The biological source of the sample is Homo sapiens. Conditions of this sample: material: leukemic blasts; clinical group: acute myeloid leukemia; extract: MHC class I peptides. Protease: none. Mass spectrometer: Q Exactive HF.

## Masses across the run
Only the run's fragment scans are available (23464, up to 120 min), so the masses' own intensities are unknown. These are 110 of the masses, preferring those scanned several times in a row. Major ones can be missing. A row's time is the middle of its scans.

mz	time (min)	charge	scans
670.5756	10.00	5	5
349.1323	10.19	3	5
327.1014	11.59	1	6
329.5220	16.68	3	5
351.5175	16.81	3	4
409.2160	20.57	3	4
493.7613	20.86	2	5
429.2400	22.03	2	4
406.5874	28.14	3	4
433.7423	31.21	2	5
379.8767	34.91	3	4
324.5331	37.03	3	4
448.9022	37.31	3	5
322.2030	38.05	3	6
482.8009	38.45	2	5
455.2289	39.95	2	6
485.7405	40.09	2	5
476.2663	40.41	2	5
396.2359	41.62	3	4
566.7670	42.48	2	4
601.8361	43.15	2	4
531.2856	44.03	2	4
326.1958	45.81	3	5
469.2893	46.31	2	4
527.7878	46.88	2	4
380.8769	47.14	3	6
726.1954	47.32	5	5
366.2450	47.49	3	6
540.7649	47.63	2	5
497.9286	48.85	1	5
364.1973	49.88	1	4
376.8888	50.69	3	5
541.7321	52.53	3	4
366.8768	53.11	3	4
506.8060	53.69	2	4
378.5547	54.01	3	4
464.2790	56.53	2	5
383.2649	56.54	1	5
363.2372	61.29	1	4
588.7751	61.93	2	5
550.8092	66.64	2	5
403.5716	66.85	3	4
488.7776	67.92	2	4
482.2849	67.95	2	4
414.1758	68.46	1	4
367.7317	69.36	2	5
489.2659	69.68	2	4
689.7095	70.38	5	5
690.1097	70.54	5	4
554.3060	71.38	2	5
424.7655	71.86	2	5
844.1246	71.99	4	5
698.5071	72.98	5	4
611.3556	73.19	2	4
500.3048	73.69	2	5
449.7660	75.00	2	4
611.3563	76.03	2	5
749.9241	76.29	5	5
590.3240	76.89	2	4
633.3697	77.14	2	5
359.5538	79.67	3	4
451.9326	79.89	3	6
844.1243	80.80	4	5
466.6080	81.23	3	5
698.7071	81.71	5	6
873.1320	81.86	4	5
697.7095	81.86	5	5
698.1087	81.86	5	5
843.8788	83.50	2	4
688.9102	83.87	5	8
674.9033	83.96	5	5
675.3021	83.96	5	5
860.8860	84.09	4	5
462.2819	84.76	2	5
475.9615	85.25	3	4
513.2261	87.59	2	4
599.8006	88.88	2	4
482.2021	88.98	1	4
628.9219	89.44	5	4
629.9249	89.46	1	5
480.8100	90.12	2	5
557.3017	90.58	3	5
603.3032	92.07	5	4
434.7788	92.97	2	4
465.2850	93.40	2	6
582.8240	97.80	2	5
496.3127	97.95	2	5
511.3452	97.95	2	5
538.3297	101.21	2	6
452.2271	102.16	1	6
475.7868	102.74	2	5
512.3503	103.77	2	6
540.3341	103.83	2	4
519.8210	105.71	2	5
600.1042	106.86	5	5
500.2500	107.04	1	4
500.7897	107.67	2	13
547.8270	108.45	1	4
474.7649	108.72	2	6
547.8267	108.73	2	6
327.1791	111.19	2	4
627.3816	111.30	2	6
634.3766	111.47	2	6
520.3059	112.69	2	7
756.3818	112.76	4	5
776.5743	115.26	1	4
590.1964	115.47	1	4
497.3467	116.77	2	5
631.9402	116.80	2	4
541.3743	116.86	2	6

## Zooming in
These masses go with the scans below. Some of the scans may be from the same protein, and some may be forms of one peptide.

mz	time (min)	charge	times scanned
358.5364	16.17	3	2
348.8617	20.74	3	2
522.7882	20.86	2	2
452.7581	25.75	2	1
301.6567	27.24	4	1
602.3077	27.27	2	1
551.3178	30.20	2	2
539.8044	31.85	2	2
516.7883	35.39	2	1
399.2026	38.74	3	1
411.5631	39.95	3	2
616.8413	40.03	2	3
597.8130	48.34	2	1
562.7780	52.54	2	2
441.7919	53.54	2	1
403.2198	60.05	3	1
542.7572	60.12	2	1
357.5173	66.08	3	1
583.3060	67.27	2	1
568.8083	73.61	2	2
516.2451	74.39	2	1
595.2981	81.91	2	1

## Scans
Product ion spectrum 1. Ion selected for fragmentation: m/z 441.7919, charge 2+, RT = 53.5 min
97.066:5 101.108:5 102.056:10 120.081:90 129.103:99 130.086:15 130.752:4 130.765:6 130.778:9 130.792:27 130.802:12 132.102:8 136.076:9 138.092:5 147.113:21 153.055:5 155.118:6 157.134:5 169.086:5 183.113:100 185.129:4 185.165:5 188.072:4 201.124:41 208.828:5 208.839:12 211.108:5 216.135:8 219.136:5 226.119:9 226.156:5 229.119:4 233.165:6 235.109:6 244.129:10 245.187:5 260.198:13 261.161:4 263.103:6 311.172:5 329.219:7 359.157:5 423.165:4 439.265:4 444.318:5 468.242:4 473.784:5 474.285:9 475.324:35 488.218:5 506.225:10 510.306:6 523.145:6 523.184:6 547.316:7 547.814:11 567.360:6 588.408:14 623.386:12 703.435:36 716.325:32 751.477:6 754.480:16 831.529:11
Ions assigned: y1 +L at 132.10, y2 +L at 245.19, y4 +KA at 444.32, y6^2+ +NV at 329.22, y7 +P at 754.48, b2 +KP at 226.16, b4 +NV at 439.27, b5 +K at 567.36, b7 +AL at 751.48, a1 at 101.11
Peptide matches:
- KPNVKALL (fairly confident)
Source protein: MAGUK p55 subfamily member 7 (MPP7, Q5T2T1)
Probably mixed in: EVFDKDLSKLK [z=3] - y1 at 147.11, b2 at 229.12, y2 at 260.20, y4 at 475.32, y5 at 588.41, y6 at 703.44, y7 at 831.53

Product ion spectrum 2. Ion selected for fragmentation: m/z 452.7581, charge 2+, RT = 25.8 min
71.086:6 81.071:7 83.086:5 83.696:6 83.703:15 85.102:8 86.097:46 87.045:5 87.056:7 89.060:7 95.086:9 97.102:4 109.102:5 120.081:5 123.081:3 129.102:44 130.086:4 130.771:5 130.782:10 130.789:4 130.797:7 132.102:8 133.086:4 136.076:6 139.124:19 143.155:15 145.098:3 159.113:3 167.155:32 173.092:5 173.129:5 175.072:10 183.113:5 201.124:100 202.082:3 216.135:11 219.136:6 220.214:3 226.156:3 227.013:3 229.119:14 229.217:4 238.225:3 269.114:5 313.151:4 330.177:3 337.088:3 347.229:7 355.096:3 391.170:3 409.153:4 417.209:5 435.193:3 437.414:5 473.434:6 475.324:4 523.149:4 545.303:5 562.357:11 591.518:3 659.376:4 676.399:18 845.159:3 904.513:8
Ions assigned: y1 +L at 132.10, y3 +SK at 347.23, y4 +K at 475.32, y5 +S at 562.36, y6 +N at 676.40, b2 +DL at 229.12, y6-NH3 at 659.38, a2 at 201.12, precursor at 904.51, int(NSK) at 330.18, int(NSKS) at 417.21, L/I immonium at 86.10, N immonium at 87.06
Peptide matches:
- DLNSKSKL (tentative)
- VENKSKIS (tentative)
More than one peptide fits the precursor and some of the fragments.
Source protein: C-myc promoter-binding protein (DENND4A, Q7Z401), if the peptide is right

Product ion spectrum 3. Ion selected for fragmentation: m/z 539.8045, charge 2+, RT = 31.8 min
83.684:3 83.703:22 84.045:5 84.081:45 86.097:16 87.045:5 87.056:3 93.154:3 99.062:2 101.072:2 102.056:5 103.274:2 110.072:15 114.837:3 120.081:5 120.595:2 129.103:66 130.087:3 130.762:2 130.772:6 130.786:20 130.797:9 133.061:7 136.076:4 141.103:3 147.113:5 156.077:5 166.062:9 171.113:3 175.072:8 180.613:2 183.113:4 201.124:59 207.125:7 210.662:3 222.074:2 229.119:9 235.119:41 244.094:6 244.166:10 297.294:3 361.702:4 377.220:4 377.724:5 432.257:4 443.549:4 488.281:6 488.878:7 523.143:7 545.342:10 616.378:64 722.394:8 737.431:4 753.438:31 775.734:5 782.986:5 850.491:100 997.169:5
Ions assigned: y1 +K at 147.11, y3 +RE at 432.26, y4 +L at 545.34, y5 +A at 616.38, y6 +H at 753.44, y6^2+ at 377.22, y7 +P at 850.49, b2 +DI at 229.12, y1-H2O at 129.10, y1-NH3 at 130.09, a2 at 201.12, int(PH-CO) at 207.13, int(PH) at 235.12, E-H2O immonium at 84.05, K-NH3 immonium at 84.08, L/I immonium at 86.10, E immonium at 102.06, H immonium at 110.07
Peptide matches:
- DIPHALREK (confident)
Source protein: Eukaryotic translation initiation factor 3 subunit E (EIF3E, P60228)

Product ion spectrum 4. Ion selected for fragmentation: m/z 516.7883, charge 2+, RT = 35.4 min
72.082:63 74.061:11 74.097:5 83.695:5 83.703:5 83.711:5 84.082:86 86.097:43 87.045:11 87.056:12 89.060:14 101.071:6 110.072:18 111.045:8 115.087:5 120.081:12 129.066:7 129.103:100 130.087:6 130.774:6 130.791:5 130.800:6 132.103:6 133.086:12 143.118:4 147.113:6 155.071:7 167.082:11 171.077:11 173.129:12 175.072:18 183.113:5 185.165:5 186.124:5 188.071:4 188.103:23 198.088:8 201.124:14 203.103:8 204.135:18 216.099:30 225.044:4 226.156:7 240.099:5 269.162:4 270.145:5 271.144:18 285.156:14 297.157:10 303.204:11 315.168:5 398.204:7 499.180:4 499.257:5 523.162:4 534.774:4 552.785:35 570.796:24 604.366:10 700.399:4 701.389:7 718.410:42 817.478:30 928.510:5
Ions assigned: y1 +K at 147.11, y2 +G at 204.14, y3 +V at 303.20, y6 +TSL at 604.37, y7 +N at 718.41, y8 +V at 817.48, b2 +NT at 216.10, b3 +V at 315.17, y1-H2O at 129.10, y1-NH3 at 130.09, y2-H2O at 186.12, y7-H2O at 700.40, y7-NH3 at 701.39, b2-H2O at 198.09, b3-H2O at 297.16, a1 at 87.06, a2 at 188.10, V immonium at 72.08, T immonium at 74.06, K-NH3 immonium at 84.08, L/I immonium at 86.10
Peptide matches:
- NTVNTSLVGK (confident)
Source protein: Coiled-coil domain-containing protein 66 (CCDC66, A2RUB6)

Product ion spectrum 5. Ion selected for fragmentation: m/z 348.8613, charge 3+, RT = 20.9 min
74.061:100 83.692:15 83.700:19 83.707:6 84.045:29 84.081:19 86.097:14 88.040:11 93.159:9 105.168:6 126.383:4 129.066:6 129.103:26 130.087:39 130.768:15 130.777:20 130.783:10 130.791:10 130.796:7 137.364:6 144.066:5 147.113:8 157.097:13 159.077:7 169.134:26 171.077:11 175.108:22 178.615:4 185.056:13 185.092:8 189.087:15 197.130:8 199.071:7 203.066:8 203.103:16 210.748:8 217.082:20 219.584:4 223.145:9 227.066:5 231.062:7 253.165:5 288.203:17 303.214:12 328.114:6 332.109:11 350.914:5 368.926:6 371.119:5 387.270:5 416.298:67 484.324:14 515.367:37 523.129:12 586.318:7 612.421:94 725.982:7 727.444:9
Ions assigned: y1 +K at 147.11, y1^2+ at 74.06, y2 +R at 303.21, y3 +I at 416.30, y4 +V at 515.37, y5 +P at 612.42, y6 +D at 727.44, b2 +TT at 203.10, y1-H2O at 129.10, y1-NH3 at 130.09, b2-H2O at 185.09, a2 at 175.11, int(PV-CO) at 169.13, int(TD-CO) at 189.09, int(PV) at 197.13, int(TD-H2O) at 199.07, int(DD-CO) at 203.07, int(TD) at 217.08, int(DD) at 231.06, int(DDP) at 328.11, int(TDD) at 332.11, K-NH3 immonium at 84.08, L/I immonium at 86.10, D immonium at 88.04
Peptide matches:
- TTDDPVIRK (confident)
Source protein: Eukaryotic translation initiation factor 3 subunit D (EIF3D, O15371)

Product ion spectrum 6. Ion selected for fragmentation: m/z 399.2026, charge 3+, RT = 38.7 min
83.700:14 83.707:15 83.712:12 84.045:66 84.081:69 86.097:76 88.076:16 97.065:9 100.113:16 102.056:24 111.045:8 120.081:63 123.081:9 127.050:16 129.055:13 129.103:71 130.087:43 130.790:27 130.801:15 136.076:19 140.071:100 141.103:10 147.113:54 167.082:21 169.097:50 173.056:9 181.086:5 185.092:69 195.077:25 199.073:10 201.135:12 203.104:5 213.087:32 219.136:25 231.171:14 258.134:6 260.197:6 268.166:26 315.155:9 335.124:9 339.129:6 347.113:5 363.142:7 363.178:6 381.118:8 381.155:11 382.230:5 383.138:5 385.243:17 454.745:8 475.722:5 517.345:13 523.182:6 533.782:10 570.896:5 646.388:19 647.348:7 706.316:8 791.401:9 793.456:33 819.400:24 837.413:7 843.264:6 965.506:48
Ions assigned: y1 +K at 147.11, y2 +L at 260.20, y4 +RT at 517.35, y5 +E at 646.39, y6 +F at 793.46, y7^2+ +D at 454.75, y8 +G at 965.51, y9^2+ +T at 533.78, y1-H2O at 129.10, y1-NH3 at 130.09, b2-H2O at 213.09, a1 at 102.06, a2 at 203.10, E-H2O immonium at 84.05, K-NH3 immonium at 84.08, L/I immonium at 86.10, F immonium at 120.08
Peptide matches:
- ETGDFERTLK (confident)
Source protein: Platelet-activating factor acetylhydrolase IB subunit beta (PAFAH1B1, P43034)

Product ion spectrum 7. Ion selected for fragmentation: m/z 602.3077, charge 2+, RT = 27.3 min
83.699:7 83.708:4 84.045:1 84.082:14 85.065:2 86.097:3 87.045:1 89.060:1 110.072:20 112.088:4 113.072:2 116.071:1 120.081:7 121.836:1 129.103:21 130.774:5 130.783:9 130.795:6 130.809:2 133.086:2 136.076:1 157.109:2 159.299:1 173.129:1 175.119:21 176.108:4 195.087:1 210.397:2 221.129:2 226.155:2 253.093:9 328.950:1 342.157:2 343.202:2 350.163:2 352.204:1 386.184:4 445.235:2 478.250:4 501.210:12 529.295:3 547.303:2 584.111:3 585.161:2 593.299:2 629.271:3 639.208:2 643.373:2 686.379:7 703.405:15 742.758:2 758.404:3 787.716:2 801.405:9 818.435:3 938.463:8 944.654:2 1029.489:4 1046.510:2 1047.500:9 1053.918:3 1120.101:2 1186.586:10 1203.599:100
Ions assigned: y1 +R at 175.12, y5 at 703.41, y5^2+ at 352.20, y6 +D at 818.44, y7^2+ +H at 478.25, b3 +FTH at 386.18, b4 +D at 501.21, b5 +Q at 629.27, b8 +IMR at 1029.49, y1-H2O at 157.11, y3-NH3 at 445.24, y5-NH3 at 686.38, y6-NH3 at 801.41, y7-NH3 at 938.46, a2 at 221.13, precursor-H2O^2+ at 593.30, int(QIMR) at 529.30, Q-NH3 immonium at 84.05, L/I immonium at 86.10, H immonium at 110.07, R-NH3 immonium at 112.09, F immonium at 120.08
Peptide matches:
- FTHDQIMRR (confident)
Source protein: Akirin-2 (AKIRIN2, Q53H80) (or a close relative)

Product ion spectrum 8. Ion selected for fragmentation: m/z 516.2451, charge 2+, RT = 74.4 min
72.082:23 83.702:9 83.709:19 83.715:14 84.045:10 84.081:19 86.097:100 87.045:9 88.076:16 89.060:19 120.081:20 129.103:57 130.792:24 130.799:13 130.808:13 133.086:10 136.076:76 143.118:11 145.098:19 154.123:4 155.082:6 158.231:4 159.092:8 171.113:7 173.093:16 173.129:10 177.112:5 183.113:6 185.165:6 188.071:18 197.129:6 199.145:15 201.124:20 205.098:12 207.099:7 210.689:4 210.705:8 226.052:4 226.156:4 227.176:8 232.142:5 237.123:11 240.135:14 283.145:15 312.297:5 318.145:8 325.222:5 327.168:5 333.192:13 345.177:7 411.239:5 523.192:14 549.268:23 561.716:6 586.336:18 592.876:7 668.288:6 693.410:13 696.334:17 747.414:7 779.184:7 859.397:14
Ions assigned: y1 +W at 205.10, y2 +K at 333.19, y4 +SE at 549.27, y5 +F at 696.33, y6 +Y at 859.40, b2 +AT at 173.09, b2-H2O at 155.08, b3-H2O at 318.15, a2 at 145.10, int(SEK-H2O) at 327.17, int(SEK) at 345.18, E-H2O immonium at 84.05, K-NH3 immonium at 84.08, F immonium at 120.08, Y immonium at 136.08, W immonium at 159.09
Peptide matches:
- ATYFSEKW (confident)
Source protein: COMM domain-containing protein 7 (COMMD7, Q86VX2)

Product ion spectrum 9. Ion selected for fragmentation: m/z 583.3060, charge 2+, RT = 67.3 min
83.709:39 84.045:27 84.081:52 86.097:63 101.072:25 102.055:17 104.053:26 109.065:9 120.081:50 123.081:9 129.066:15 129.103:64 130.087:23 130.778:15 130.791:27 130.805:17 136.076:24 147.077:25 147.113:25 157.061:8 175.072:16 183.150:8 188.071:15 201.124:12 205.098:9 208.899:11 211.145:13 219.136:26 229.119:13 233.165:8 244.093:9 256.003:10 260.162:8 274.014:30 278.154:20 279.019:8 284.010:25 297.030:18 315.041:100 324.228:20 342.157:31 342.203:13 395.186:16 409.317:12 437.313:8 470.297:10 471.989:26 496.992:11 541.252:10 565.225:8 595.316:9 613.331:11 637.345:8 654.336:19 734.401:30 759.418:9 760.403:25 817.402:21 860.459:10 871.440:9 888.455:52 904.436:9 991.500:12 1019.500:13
Ions assigned: y1 +K at 147.11, y2 +M at 278.15, b2 +EV at 229.12, b5 +RDL at 613.33, b6 +F at 760.40, b7 +Q at 888.46, b8 +M at 1019.50, y1-H2O at 129.10, y1-NH3 at 130.09, b5-H2O at 595.32, b7-NH3 at 871.44, a1 at 102.06, a2 at 201.12, a7 at 860.46, a8 at 991.50, E-H2O immonium at 84.05, K-NH3 immonium at 84.08, L/I immonium at 86.10, Q immonium at 101.07, M immonium at 104.05, F immonium at 120.08
Peptide matches:
- EVRDLFQMK (confident)
Source protein: Uridine-cytidine kinase 2 (UCK2, Q9BZX2)

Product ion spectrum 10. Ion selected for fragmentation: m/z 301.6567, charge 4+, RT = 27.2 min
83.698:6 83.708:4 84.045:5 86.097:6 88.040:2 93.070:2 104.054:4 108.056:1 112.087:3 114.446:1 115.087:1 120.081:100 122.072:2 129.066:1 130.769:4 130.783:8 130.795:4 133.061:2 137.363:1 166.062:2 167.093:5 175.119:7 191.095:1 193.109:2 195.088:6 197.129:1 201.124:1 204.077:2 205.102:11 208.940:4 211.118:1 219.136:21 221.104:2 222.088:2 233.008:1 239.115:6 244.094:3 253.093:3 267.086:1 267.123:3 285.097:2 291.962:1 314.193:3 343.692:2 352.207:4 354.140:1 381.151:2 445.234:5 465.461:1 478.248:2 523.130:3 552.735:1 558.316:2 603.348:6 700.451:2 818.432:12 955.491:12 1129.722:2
The same neutral mass as scan 7, in a different charge state and at about the same time. Shared peaks include scan 7's y1, y5^2+, y6 and y7^2+.
Ions assigned: y1 +R at 175.12, y5^2+ at 352.21, y6 +D at 818.43, y7 +H at 955.49, y7^2+ at 478.25, y2-NH3 at 314.19, y3-NH3 at 445.23, y4-NH3 at 558.32, y5-NH3^2+ at 343.69, int(TH-CO) at 211.12, int(TH-H2O) at 221.10, int(TH) at 239.12, int(DQ) at 244.09, int(HD) at 253.09, int(THD) at 354.14, int(HDQ) at 381.15, Q-NH3 immonium at 84.05, L/I immonium at 86.10, D immonium at 88.04, M immonium at 104.05, R-NH3 immonium at 112.09, F immonium at 120.08
Peptide matches:
- FTHDQIMRR (confident)
Source protein: Akirin-2 (AKIRIN2, Q53H80) (or a close relative)

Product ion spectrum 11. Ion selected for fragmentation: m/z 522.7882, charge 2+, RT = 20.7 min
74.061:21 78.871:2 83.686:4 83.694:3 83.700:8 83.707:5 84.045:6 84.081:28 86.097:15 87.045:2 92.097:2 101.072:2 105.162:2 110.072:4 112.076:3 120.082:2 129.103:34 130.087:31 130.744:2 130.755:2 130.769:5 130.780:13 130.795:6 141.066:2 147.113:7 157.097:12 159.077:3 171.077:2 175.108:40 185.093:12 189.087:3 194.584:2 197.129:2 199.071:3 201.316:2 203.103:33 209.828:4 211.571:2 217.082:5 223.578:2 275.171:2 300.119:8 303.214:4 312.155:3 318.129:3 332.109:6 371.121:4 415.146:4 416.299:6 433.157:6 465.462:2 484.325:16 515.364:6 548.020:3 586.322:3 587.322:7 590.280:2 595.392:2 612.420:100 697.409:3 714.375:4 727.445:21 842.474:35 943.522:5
Same neutral mass as scan 5, in a different charge state and at about the same time. The peaks in common include scan 5's b2, y1, y2, y3, y4, y5 and y6.
Ions assigned: y1 +K at 147.11, y2 +R at 303.21, y3 +I at 416.30, y4 +V at 515.36, y5 +P at 612.42, y6 +D at 727.45, y7 +D at 842.47, y8 +T at 943.52, b2 +TT at 203.10, b3 +D at 318.13, b4 +D at 433.16, y1-H2O at 129.10, y1-NH3 at 130.09, y5-NH3 at 595.39, b2-H2O at 185.09, b3-H2O at 300.12, b4-H2O at 415.15, a1 at 74.06, a2 at 175.11, int(TD-CO) at 189.09, int(PV) at 197.13, int(TD-H2O) at 199.07, int(TD) at 217.08, int(DPV) at 312.16, int(TDD) at 332.11, K-NH3 immonium at 84.08, L/I immonium at 86.10
Peptide matches:
- TTDDPVIRK (confident)
Source protein: Eukaryotic translation initiation factor 3 subunit D (EIF3D, O15371)

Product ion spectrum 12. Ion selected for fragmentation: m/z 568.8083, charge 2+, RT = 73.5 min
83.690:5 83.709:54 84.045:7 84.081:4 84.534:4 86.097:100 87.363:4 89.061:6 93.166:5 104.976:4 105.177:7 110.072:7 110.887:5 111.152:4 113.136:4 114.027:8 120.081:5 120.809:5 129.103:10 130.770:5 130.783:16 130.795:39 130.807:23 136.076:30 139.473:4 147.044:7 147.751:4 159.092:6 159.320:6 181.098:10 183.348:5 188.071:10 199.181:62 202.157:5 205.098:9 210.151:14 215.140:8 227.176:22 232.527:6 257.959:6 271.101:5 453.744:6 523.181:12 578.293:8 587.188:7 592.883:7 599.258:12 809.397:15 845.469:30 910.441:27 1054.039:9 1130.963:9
Ions assigned: y1 +W at 205.10, y4 +HEQ at 599.26, y6 +PI at 809.40, y7 +T at 910.44, b2 +II at 227.18, a2 at 199.18, E-H2O immonium at 84.05, L/I immonium at 86.10, H immonium at 110.07, W immonium at 159.09
Peptide matches:
- IITPIHEQW (confident)
Source protein: Proteasome inhibitor PI31 subunit (PSMF1, Q92530)

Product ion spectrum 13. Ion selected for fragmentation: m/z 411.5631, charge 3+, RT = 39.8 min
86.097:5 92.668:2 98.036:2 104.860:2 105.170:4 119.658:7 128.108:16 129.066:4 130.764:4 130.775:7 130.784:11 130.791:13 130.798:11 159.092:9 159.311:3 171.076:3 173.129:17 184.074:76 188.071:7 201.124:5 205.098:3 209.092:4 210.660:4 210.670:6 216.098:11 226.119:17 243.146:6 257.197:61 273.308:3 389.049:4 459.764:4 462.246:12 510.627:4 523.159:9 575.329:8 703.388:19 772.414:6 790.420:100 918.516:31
Ions assigned: y1 +W at 205.10, y3 +RT at 462.25, y4 +I at 575.33, y5 +Q at 703.39, y6 +S at 790.42, y7 +K at 918.52, y7^2+ at 459.76, b2 +VT at 201.12, y6-H2O at 772.41, a2 at 173.13, int(TN) at 216.10, int(NK) at 243.15, L/I immonium at 86.10, W immonium at 159.09
Peptide matches:
- VTNKSQIRTW (confident)
Source protein: Replication protein A 70 kDa DNA-binding subunit (RPA1, P27694)

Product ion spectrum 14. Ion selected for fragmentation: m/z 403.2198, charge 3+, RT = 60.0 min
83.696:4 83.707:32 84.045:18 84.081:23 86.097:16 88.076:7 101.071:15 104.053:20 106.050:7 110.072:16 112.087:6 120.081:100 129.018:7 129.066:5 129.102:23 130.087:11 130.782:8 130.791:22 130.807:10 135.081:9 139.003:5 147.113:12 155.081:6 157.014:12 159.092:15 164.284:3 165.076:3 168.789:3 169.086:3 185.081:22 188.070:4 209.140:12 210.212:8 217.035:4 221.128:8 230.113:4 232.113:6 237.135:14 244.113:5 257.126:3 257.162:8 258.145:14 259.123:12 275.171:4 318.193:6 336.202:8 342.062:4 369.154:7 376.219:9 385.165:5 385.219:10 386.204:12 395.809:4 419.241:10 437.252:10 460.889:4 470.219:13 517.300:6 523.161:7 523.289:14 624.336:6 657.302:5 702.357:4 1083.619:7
Ions assigned: y1 +K at 147.11, y2 +Q at 275.17, y3 +T at 376.22, y4 +F at 523.29, y5 +T at 624.34, y6^2+ +F at 386.20, b2 +HV at 237.14, b3 +V at 336.20, b4 +T at 437.25, y1-H2O at 129.10, y1-NH3 at 130.09, y2-H2O at 257.16, y2-NH3 at 258.15, b3-H2O at 318.19, b4-H2O at 419.24, a2 at 209.14, Q-NH3 immonium at 84.05, K-NH3 immonium at 84.08, Q immonium at 101.07, H immonium at 110.07, F immonium at 120.08
Peptide matches:
- HVVTFTFTQK (confident)
Source protein: E3 ubiquitin-protein ligase UBR2 (UBR2, Q8IWV8)

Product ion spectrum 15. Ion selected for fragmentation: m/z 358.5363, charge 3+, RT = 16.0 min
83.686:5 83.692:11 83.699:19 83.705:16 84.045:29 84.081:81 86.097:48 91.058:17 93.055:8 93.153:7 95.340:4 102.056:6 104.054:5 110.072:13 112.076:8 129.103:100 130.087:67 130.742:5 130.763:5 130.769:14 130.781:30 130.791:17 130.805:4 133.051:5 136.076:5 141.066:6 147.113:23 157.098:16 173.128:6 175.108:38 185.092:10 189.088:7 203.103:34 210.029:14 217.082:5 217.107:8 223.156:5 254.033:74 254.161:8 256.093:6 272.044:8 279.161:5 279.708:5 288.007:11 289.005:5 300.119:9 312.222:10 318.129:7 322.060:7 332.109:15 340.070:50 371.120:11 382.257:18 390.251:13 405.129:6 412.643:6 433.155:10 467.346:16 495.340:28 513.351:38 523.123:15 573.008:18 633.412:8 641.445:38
Ions assigned: y1 +K at 147.11, y5 at 641.45, b2 +TT at 203.10, b3 +D at 318.13, b4 +D at 433.16, y1-H2O at 129.10, y1-NH3 at 130.09, b2-H2O at 185.09, b3-H2O at 300.12, a2 at 175.11, int(TDD) at 332.11, int(PRK) at 382.26, int(PRKL) at 495.34, K-NH3 immonium at 84.08, L/I immonium at 86.10
Peptide matches:
- TTDDPRKLK (confident)
Source protein: Cell division cycle 5-like protein (CDC5L, Q99459)

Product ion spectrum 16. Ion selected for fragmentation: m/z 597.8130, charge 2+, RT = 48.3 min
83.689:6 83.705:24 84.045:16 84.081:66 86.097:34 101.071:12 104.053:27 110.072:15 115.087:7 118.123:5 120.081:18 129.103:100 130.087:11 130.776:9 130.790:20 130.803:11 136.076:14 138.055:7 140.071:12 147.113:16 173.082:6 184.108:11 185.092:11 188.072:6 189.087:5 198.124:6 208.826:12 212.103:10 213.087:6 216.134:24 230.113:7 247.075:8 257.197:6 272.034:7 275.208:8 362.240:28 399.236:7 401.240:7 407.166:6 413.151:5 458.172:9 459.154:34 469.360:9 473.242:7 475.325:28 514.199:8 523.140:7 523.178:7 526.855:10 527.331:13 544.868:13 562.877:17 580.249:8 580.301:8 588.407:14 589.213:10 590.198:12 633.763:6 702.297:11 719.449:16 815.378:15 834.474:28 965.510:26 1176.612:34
Ions assigned: y1 +K at 147.11, y2 +K at 275.21, y3 +S at 362.24, y4 +I at 475.33, y5 +I at 588.41, y6 +M at 719.45, y7 +D at 834.47, y8 +M at 965.51, b2 +QT at 230.11, y1-H2O at 129.10, y1-NH3 at 130.09, y2-H2O at 257.20, b2-H2O at 212.10, b2-NH3 at 213.09, b4-H2O at 458.17, b4-NH3 at 459.15, b5-H2O at 589.21, b5-NH3 at 590.20, b6-H2O at 702.30, b7-H2O at 815.38, a1 at 101.07, int(DMII) at 473.24, Q-NH3 immonium at 84.05, K-NH3 immonium at 84.08, L/I immonium at 86.10, M immonium at 104.05
Peptide matches:
- QTMDMIISKK (confident)
Source protein: Golgi pH regulator A (GPR89A, B7ZAQ6)

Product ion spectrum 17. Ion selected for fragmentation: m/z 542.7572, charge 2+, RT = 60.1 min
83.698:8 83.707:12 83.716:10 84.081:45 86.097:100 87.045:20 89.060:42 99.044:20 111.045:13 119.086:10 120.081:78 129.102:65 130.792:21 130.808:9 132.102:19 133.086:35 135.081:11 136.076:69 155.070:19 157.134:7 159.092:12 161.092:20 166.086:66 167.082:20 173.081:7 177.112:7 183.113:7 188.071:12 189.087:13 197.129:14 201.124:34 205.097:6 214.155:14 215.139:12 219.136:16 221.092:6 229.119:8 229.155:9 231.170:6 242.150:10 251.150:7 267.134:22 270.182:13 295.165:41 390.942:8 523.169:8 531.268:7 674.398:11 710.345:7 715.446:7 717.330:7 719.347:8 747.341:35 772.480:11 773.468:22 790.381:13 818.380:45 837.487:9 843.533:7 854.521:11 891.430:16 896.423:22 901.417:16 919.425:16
Ions assigned: y1 +F at 166.09, y2 +T at 267.13, y6 at 710.35, y7 +W at 896.42, b2 +TS at 189.09, b4 +WR at 531.27, b6 +SE at 747.34, b7 +A at 818.38, b8 +T at 919.43, b8-H2O at 901.42, a2 at 161.09, a6 at 719.35, a7 at 790.38, a8 at 891.43, F immonium at 120.08, W immonium at 159.09
Peptide matches:
- TSWRSEATF (confident)
Source protein: Ubiquitin carboxyl-terminal hydrolase 7 (USP7, Q93009)

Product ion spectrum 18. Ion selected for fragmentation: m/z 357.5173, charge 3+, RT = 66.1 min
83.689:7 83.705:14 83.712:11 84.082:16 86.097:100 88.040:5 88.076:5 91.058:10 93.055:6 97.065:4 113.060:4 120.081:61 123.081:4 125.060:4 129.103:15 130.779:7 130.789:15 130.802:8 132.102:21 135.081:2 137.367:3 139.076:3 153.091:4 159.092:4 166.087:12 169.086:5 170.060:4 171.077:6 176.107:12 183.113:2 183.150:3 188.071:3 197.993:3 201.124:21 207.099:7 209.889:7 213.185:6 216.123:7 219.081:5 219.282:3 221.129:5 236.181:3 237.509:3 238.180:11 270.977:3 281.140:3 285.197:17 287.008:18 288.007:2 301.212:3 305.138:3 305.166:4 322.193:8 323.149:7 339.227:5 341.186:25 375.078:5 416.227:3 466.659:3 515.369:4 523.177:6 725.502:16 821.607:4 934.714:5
Ions assigned: no assignments
Peptide matches: no confident match

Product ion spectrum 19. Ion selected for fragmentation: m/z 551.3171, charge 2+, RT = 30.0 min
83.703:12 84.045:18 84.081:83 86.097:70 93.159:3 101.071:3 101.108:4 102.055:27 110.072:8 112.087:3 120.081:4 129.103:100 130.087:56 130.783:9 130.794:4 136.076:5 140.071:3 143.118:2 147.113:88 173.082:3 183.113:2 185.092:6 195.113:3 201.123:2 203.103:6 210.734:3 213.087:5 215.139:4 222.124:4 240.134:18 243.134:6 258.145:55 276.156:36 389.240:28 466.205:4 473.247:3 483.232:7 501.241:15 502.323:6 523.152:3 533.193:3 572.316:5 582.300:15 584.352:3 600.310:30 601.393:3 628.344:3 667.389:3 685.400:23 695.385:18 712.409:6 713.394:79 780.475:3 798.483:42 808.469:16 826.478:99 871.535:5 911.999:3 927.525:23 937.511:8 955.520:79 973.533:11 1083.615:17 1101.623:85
Ions assigned: y1 +K at 147.11, y2 +E at 276.16, y3 +L at 389.24, y4 +I at 502.32, y5 +V at 601.39, y7 +NR at 871.54, b4 at 501.24, b5 +V at 600.31, b6 +I at 713.39, b7 +L at 826.48, b8 +E at 955.52, y1-H2O at 129.10, y1-NH3 at 130.09, y2-H2O at 258.15, b2-H2O at 213.09, b4-H2O at 483.23, b5-H2O at 582.30, b6-H2O at 695.39, b7-H2O at 808.47, b8-H2O at 937.51, a1 at 102.06, a2 at 203.10, a4 at 473.25, a5 at 572.32, a6 at 685.40, a7 at 798.48, a8 at 927.53, precursor at 1101.62, int(LE-CO) at 215.14, int(LE) at 243.13, E-H2O immonium at 84.05, K-NH3 immonium at 84.08, L/I immonium at 86.10, K immonium at 101.11, R-NH3 immonium at 112.09
Peptide matches:
- ETNRVILEK (confident)
Source protein: Retroelement silencing factor 1 (RESF1, Q9HCM1)

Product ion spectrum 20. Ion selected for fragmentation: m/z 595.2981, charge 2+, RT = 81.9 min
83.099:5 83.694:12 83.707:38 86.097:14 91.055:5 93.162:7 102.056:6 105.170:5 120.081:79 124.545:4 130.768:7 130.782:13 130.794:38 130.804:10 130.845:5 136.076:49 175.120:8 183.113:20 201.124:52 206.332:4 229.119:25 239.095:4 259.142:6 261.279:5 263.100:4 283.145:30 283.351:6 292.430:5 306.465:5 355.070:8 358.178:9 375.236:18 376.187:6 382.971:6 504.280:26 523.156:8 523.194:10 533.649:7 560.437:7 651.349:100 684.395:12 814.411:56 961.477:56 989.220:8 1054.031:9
Ions assigned: y1 +R at 175.12, y3 +VT at 375.24, y4 +E at 504.28, y5 +F at 651.35, y6 +Y at 814.41, y7 +F at 961.48, b2 +EV at 229.12, b3 +F at 376.19, y2-NH3 at 259.14, b3-H2O at 358.18, a1 at 102.06, a2 at 201.12, F immonium at 120.08, Y immonium at 136.08
Peptide matches:
- EVFYFEVTR (confident)
Source protein: Ras GTPase-activating protein 3 (RASA3, Q14644)

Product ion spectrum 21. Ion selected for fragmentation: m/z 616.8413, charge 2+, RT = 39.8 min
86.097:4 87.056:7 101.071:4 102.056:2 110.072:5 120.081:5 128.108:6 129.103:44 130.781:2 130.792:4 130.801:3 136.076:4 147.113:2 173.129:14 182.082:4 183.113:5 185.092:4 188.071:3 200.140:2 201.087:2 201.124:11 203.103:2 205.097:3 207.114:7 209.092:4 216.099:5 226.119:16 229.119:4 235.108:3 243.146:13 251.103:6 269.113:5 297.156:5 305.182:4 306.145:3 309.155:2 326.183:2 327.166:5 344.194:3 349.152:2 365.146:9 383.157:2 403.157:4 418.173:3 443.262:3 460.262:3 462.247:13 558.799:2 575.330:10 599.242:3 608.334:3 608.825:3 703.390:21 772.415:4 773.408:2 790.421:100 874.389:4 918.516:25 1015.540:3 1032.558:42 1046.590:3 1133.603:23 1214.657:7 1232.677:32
Same neutral mass as scan 13, in a different charge state and at about the same time. The peaks in common include that scan's b2, y1, y3, y4, y5, y6 and y7.
Ions assigned: y1 +W at 205.10, y2 +T at 306.15, y3 +R at 462.25, y4 +I at 575.33, y5 +Q at 703.39, y6 +S at 790.42, y7 +K at 918.52, y8 +N at 1032.56, y9 +T at 1133.60, b2 +VT at 201.12, b4 +NK at 443.26, y6-H2O at 772.42, y8-NH3 at 1015.54, y9-NH3^2+ at 558.80, b2-H2O at 183.11, b3-H2O at 297.16, a2 at 173.13, precursor-NH3^2+ at 608.33, precursor at 1232.68, int(TN) at 216.10, int(NK) at 243.15, int(TNK-H2O) at 326.18, int(TNK) at 344.19, L/I immonium at 86.10, N immonium at 87.06, Q immonium at 101.07
Peptide matches:
- VTNKSQIRTW (confident)
Source protein: Replication protein A 70 kDa DNA-binding subunit (RPA1, P27694)

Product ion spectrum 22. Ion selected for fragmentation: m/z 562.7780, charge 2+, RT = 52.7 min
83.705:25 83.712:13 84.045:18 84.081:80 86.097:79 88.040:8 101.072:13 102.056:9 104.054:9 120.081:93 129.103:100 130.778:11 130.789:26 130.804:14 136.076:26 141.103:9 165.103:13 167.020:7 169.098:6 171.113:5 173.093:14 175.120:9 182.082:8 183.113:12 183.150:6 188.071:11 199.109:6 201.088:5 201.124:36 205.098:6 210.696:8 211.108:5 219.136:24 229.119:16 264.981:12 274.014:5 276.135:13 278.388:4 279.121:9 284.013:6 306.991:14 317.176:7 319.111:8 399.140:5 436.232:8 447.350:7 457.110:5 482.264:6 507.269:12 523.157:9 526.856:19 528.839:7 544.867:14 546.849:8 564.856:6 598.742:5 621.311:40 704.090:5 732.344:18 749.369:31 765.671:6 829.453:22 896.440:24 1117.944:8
Ions assigned: y1 +R at 175.12, y3 +NF at 436.23, y4 +A at 507.27, y5 +N at 621.31, y6 +Q at 749.37, y7 +F at 896.44, b2 +EV at 229.12, y6-NH3 at 732.34, b2-H2O at 211.11, a1 at 102.06, a2 at 201.12, E-H2O immonium at 84.05, Q immonium at 101.07, F immonium at 120.08
Peptide matches:
- EVFQNANFR (confident)
Source protein: Replication protein A 70 kDa DNA-binding subunit (RPA1, P27694)

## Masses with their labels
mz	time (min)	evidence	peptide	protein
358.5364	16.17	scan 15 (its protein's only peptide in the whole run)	TTDDPRKLK	CDC5L (rests on one peptide)
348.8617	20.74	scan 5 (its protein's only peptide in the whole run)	TTDDPVIRK	EIF3D (rests on one peptide)
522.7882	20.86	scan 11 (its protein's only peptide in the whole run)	TTDDPVIRK	EIF3D (rests on one peptide)
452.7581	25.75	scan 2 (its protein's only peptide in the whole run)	DLNSKSKL (only a guess)	DENND4A, if the peptide is right (rests on one peptide)
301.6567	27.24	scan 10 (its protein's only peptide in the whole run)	FTHDQIMRR	AKIRIN2 (or a close relative) (rests on one peptide)
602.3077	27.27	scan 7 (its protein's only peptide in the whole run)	FTHDQIMRR	AKIRIN2 (or a close relative) (rests on one peptide)
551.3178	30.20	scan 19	ETNRVILEK	RESF1
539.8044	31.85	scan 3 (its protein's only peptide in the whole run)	DIPHALREK	EIF3E (rests on one peptide)
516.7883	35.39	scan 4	NTVNTSLVGK	CCDC66
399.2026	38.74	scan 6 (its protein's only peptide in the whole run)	ETGDFERTLK	PAFAH1B1 (rests on one peptide)
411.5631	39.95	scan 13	VTNKSQIRTW	RPA1
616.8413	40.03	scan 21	VTNKSQIRTW	RPA1
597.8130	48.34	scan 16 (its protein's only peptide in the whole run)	QTMDMIISKK	GPR89A (rests on one peptide)
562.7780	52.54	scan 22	EVFQNANFR	RPA1
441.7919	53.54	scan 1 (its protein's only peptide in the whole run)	KPNVKALL	MPP7 (rests on one peptide)
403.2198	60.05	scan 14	HVVTFTFTQK	UBR2
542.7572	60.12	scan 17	TSWRSEATF	USP7
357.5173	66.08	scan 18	unassigned	-
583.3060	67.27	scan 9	EVRDLFQMK	UCK2
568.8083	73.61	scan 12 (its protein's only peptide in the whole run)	IITPIHEQW	PSMF1 (rests on one peptide)
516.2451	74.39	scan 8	ATYFSEKW	COMMD7
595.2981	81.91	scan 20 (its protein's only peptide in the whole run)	EVFYFEVTR	RASA3 (rests on one peptide)

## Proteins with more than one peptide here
- Scans 13, 21 and 22: 2 peptides of Replication protein A 70 kDa DNA-binding subunit (RPA1, P27694). These scans cover residues 203-212 and 560-568 of its 616 residues.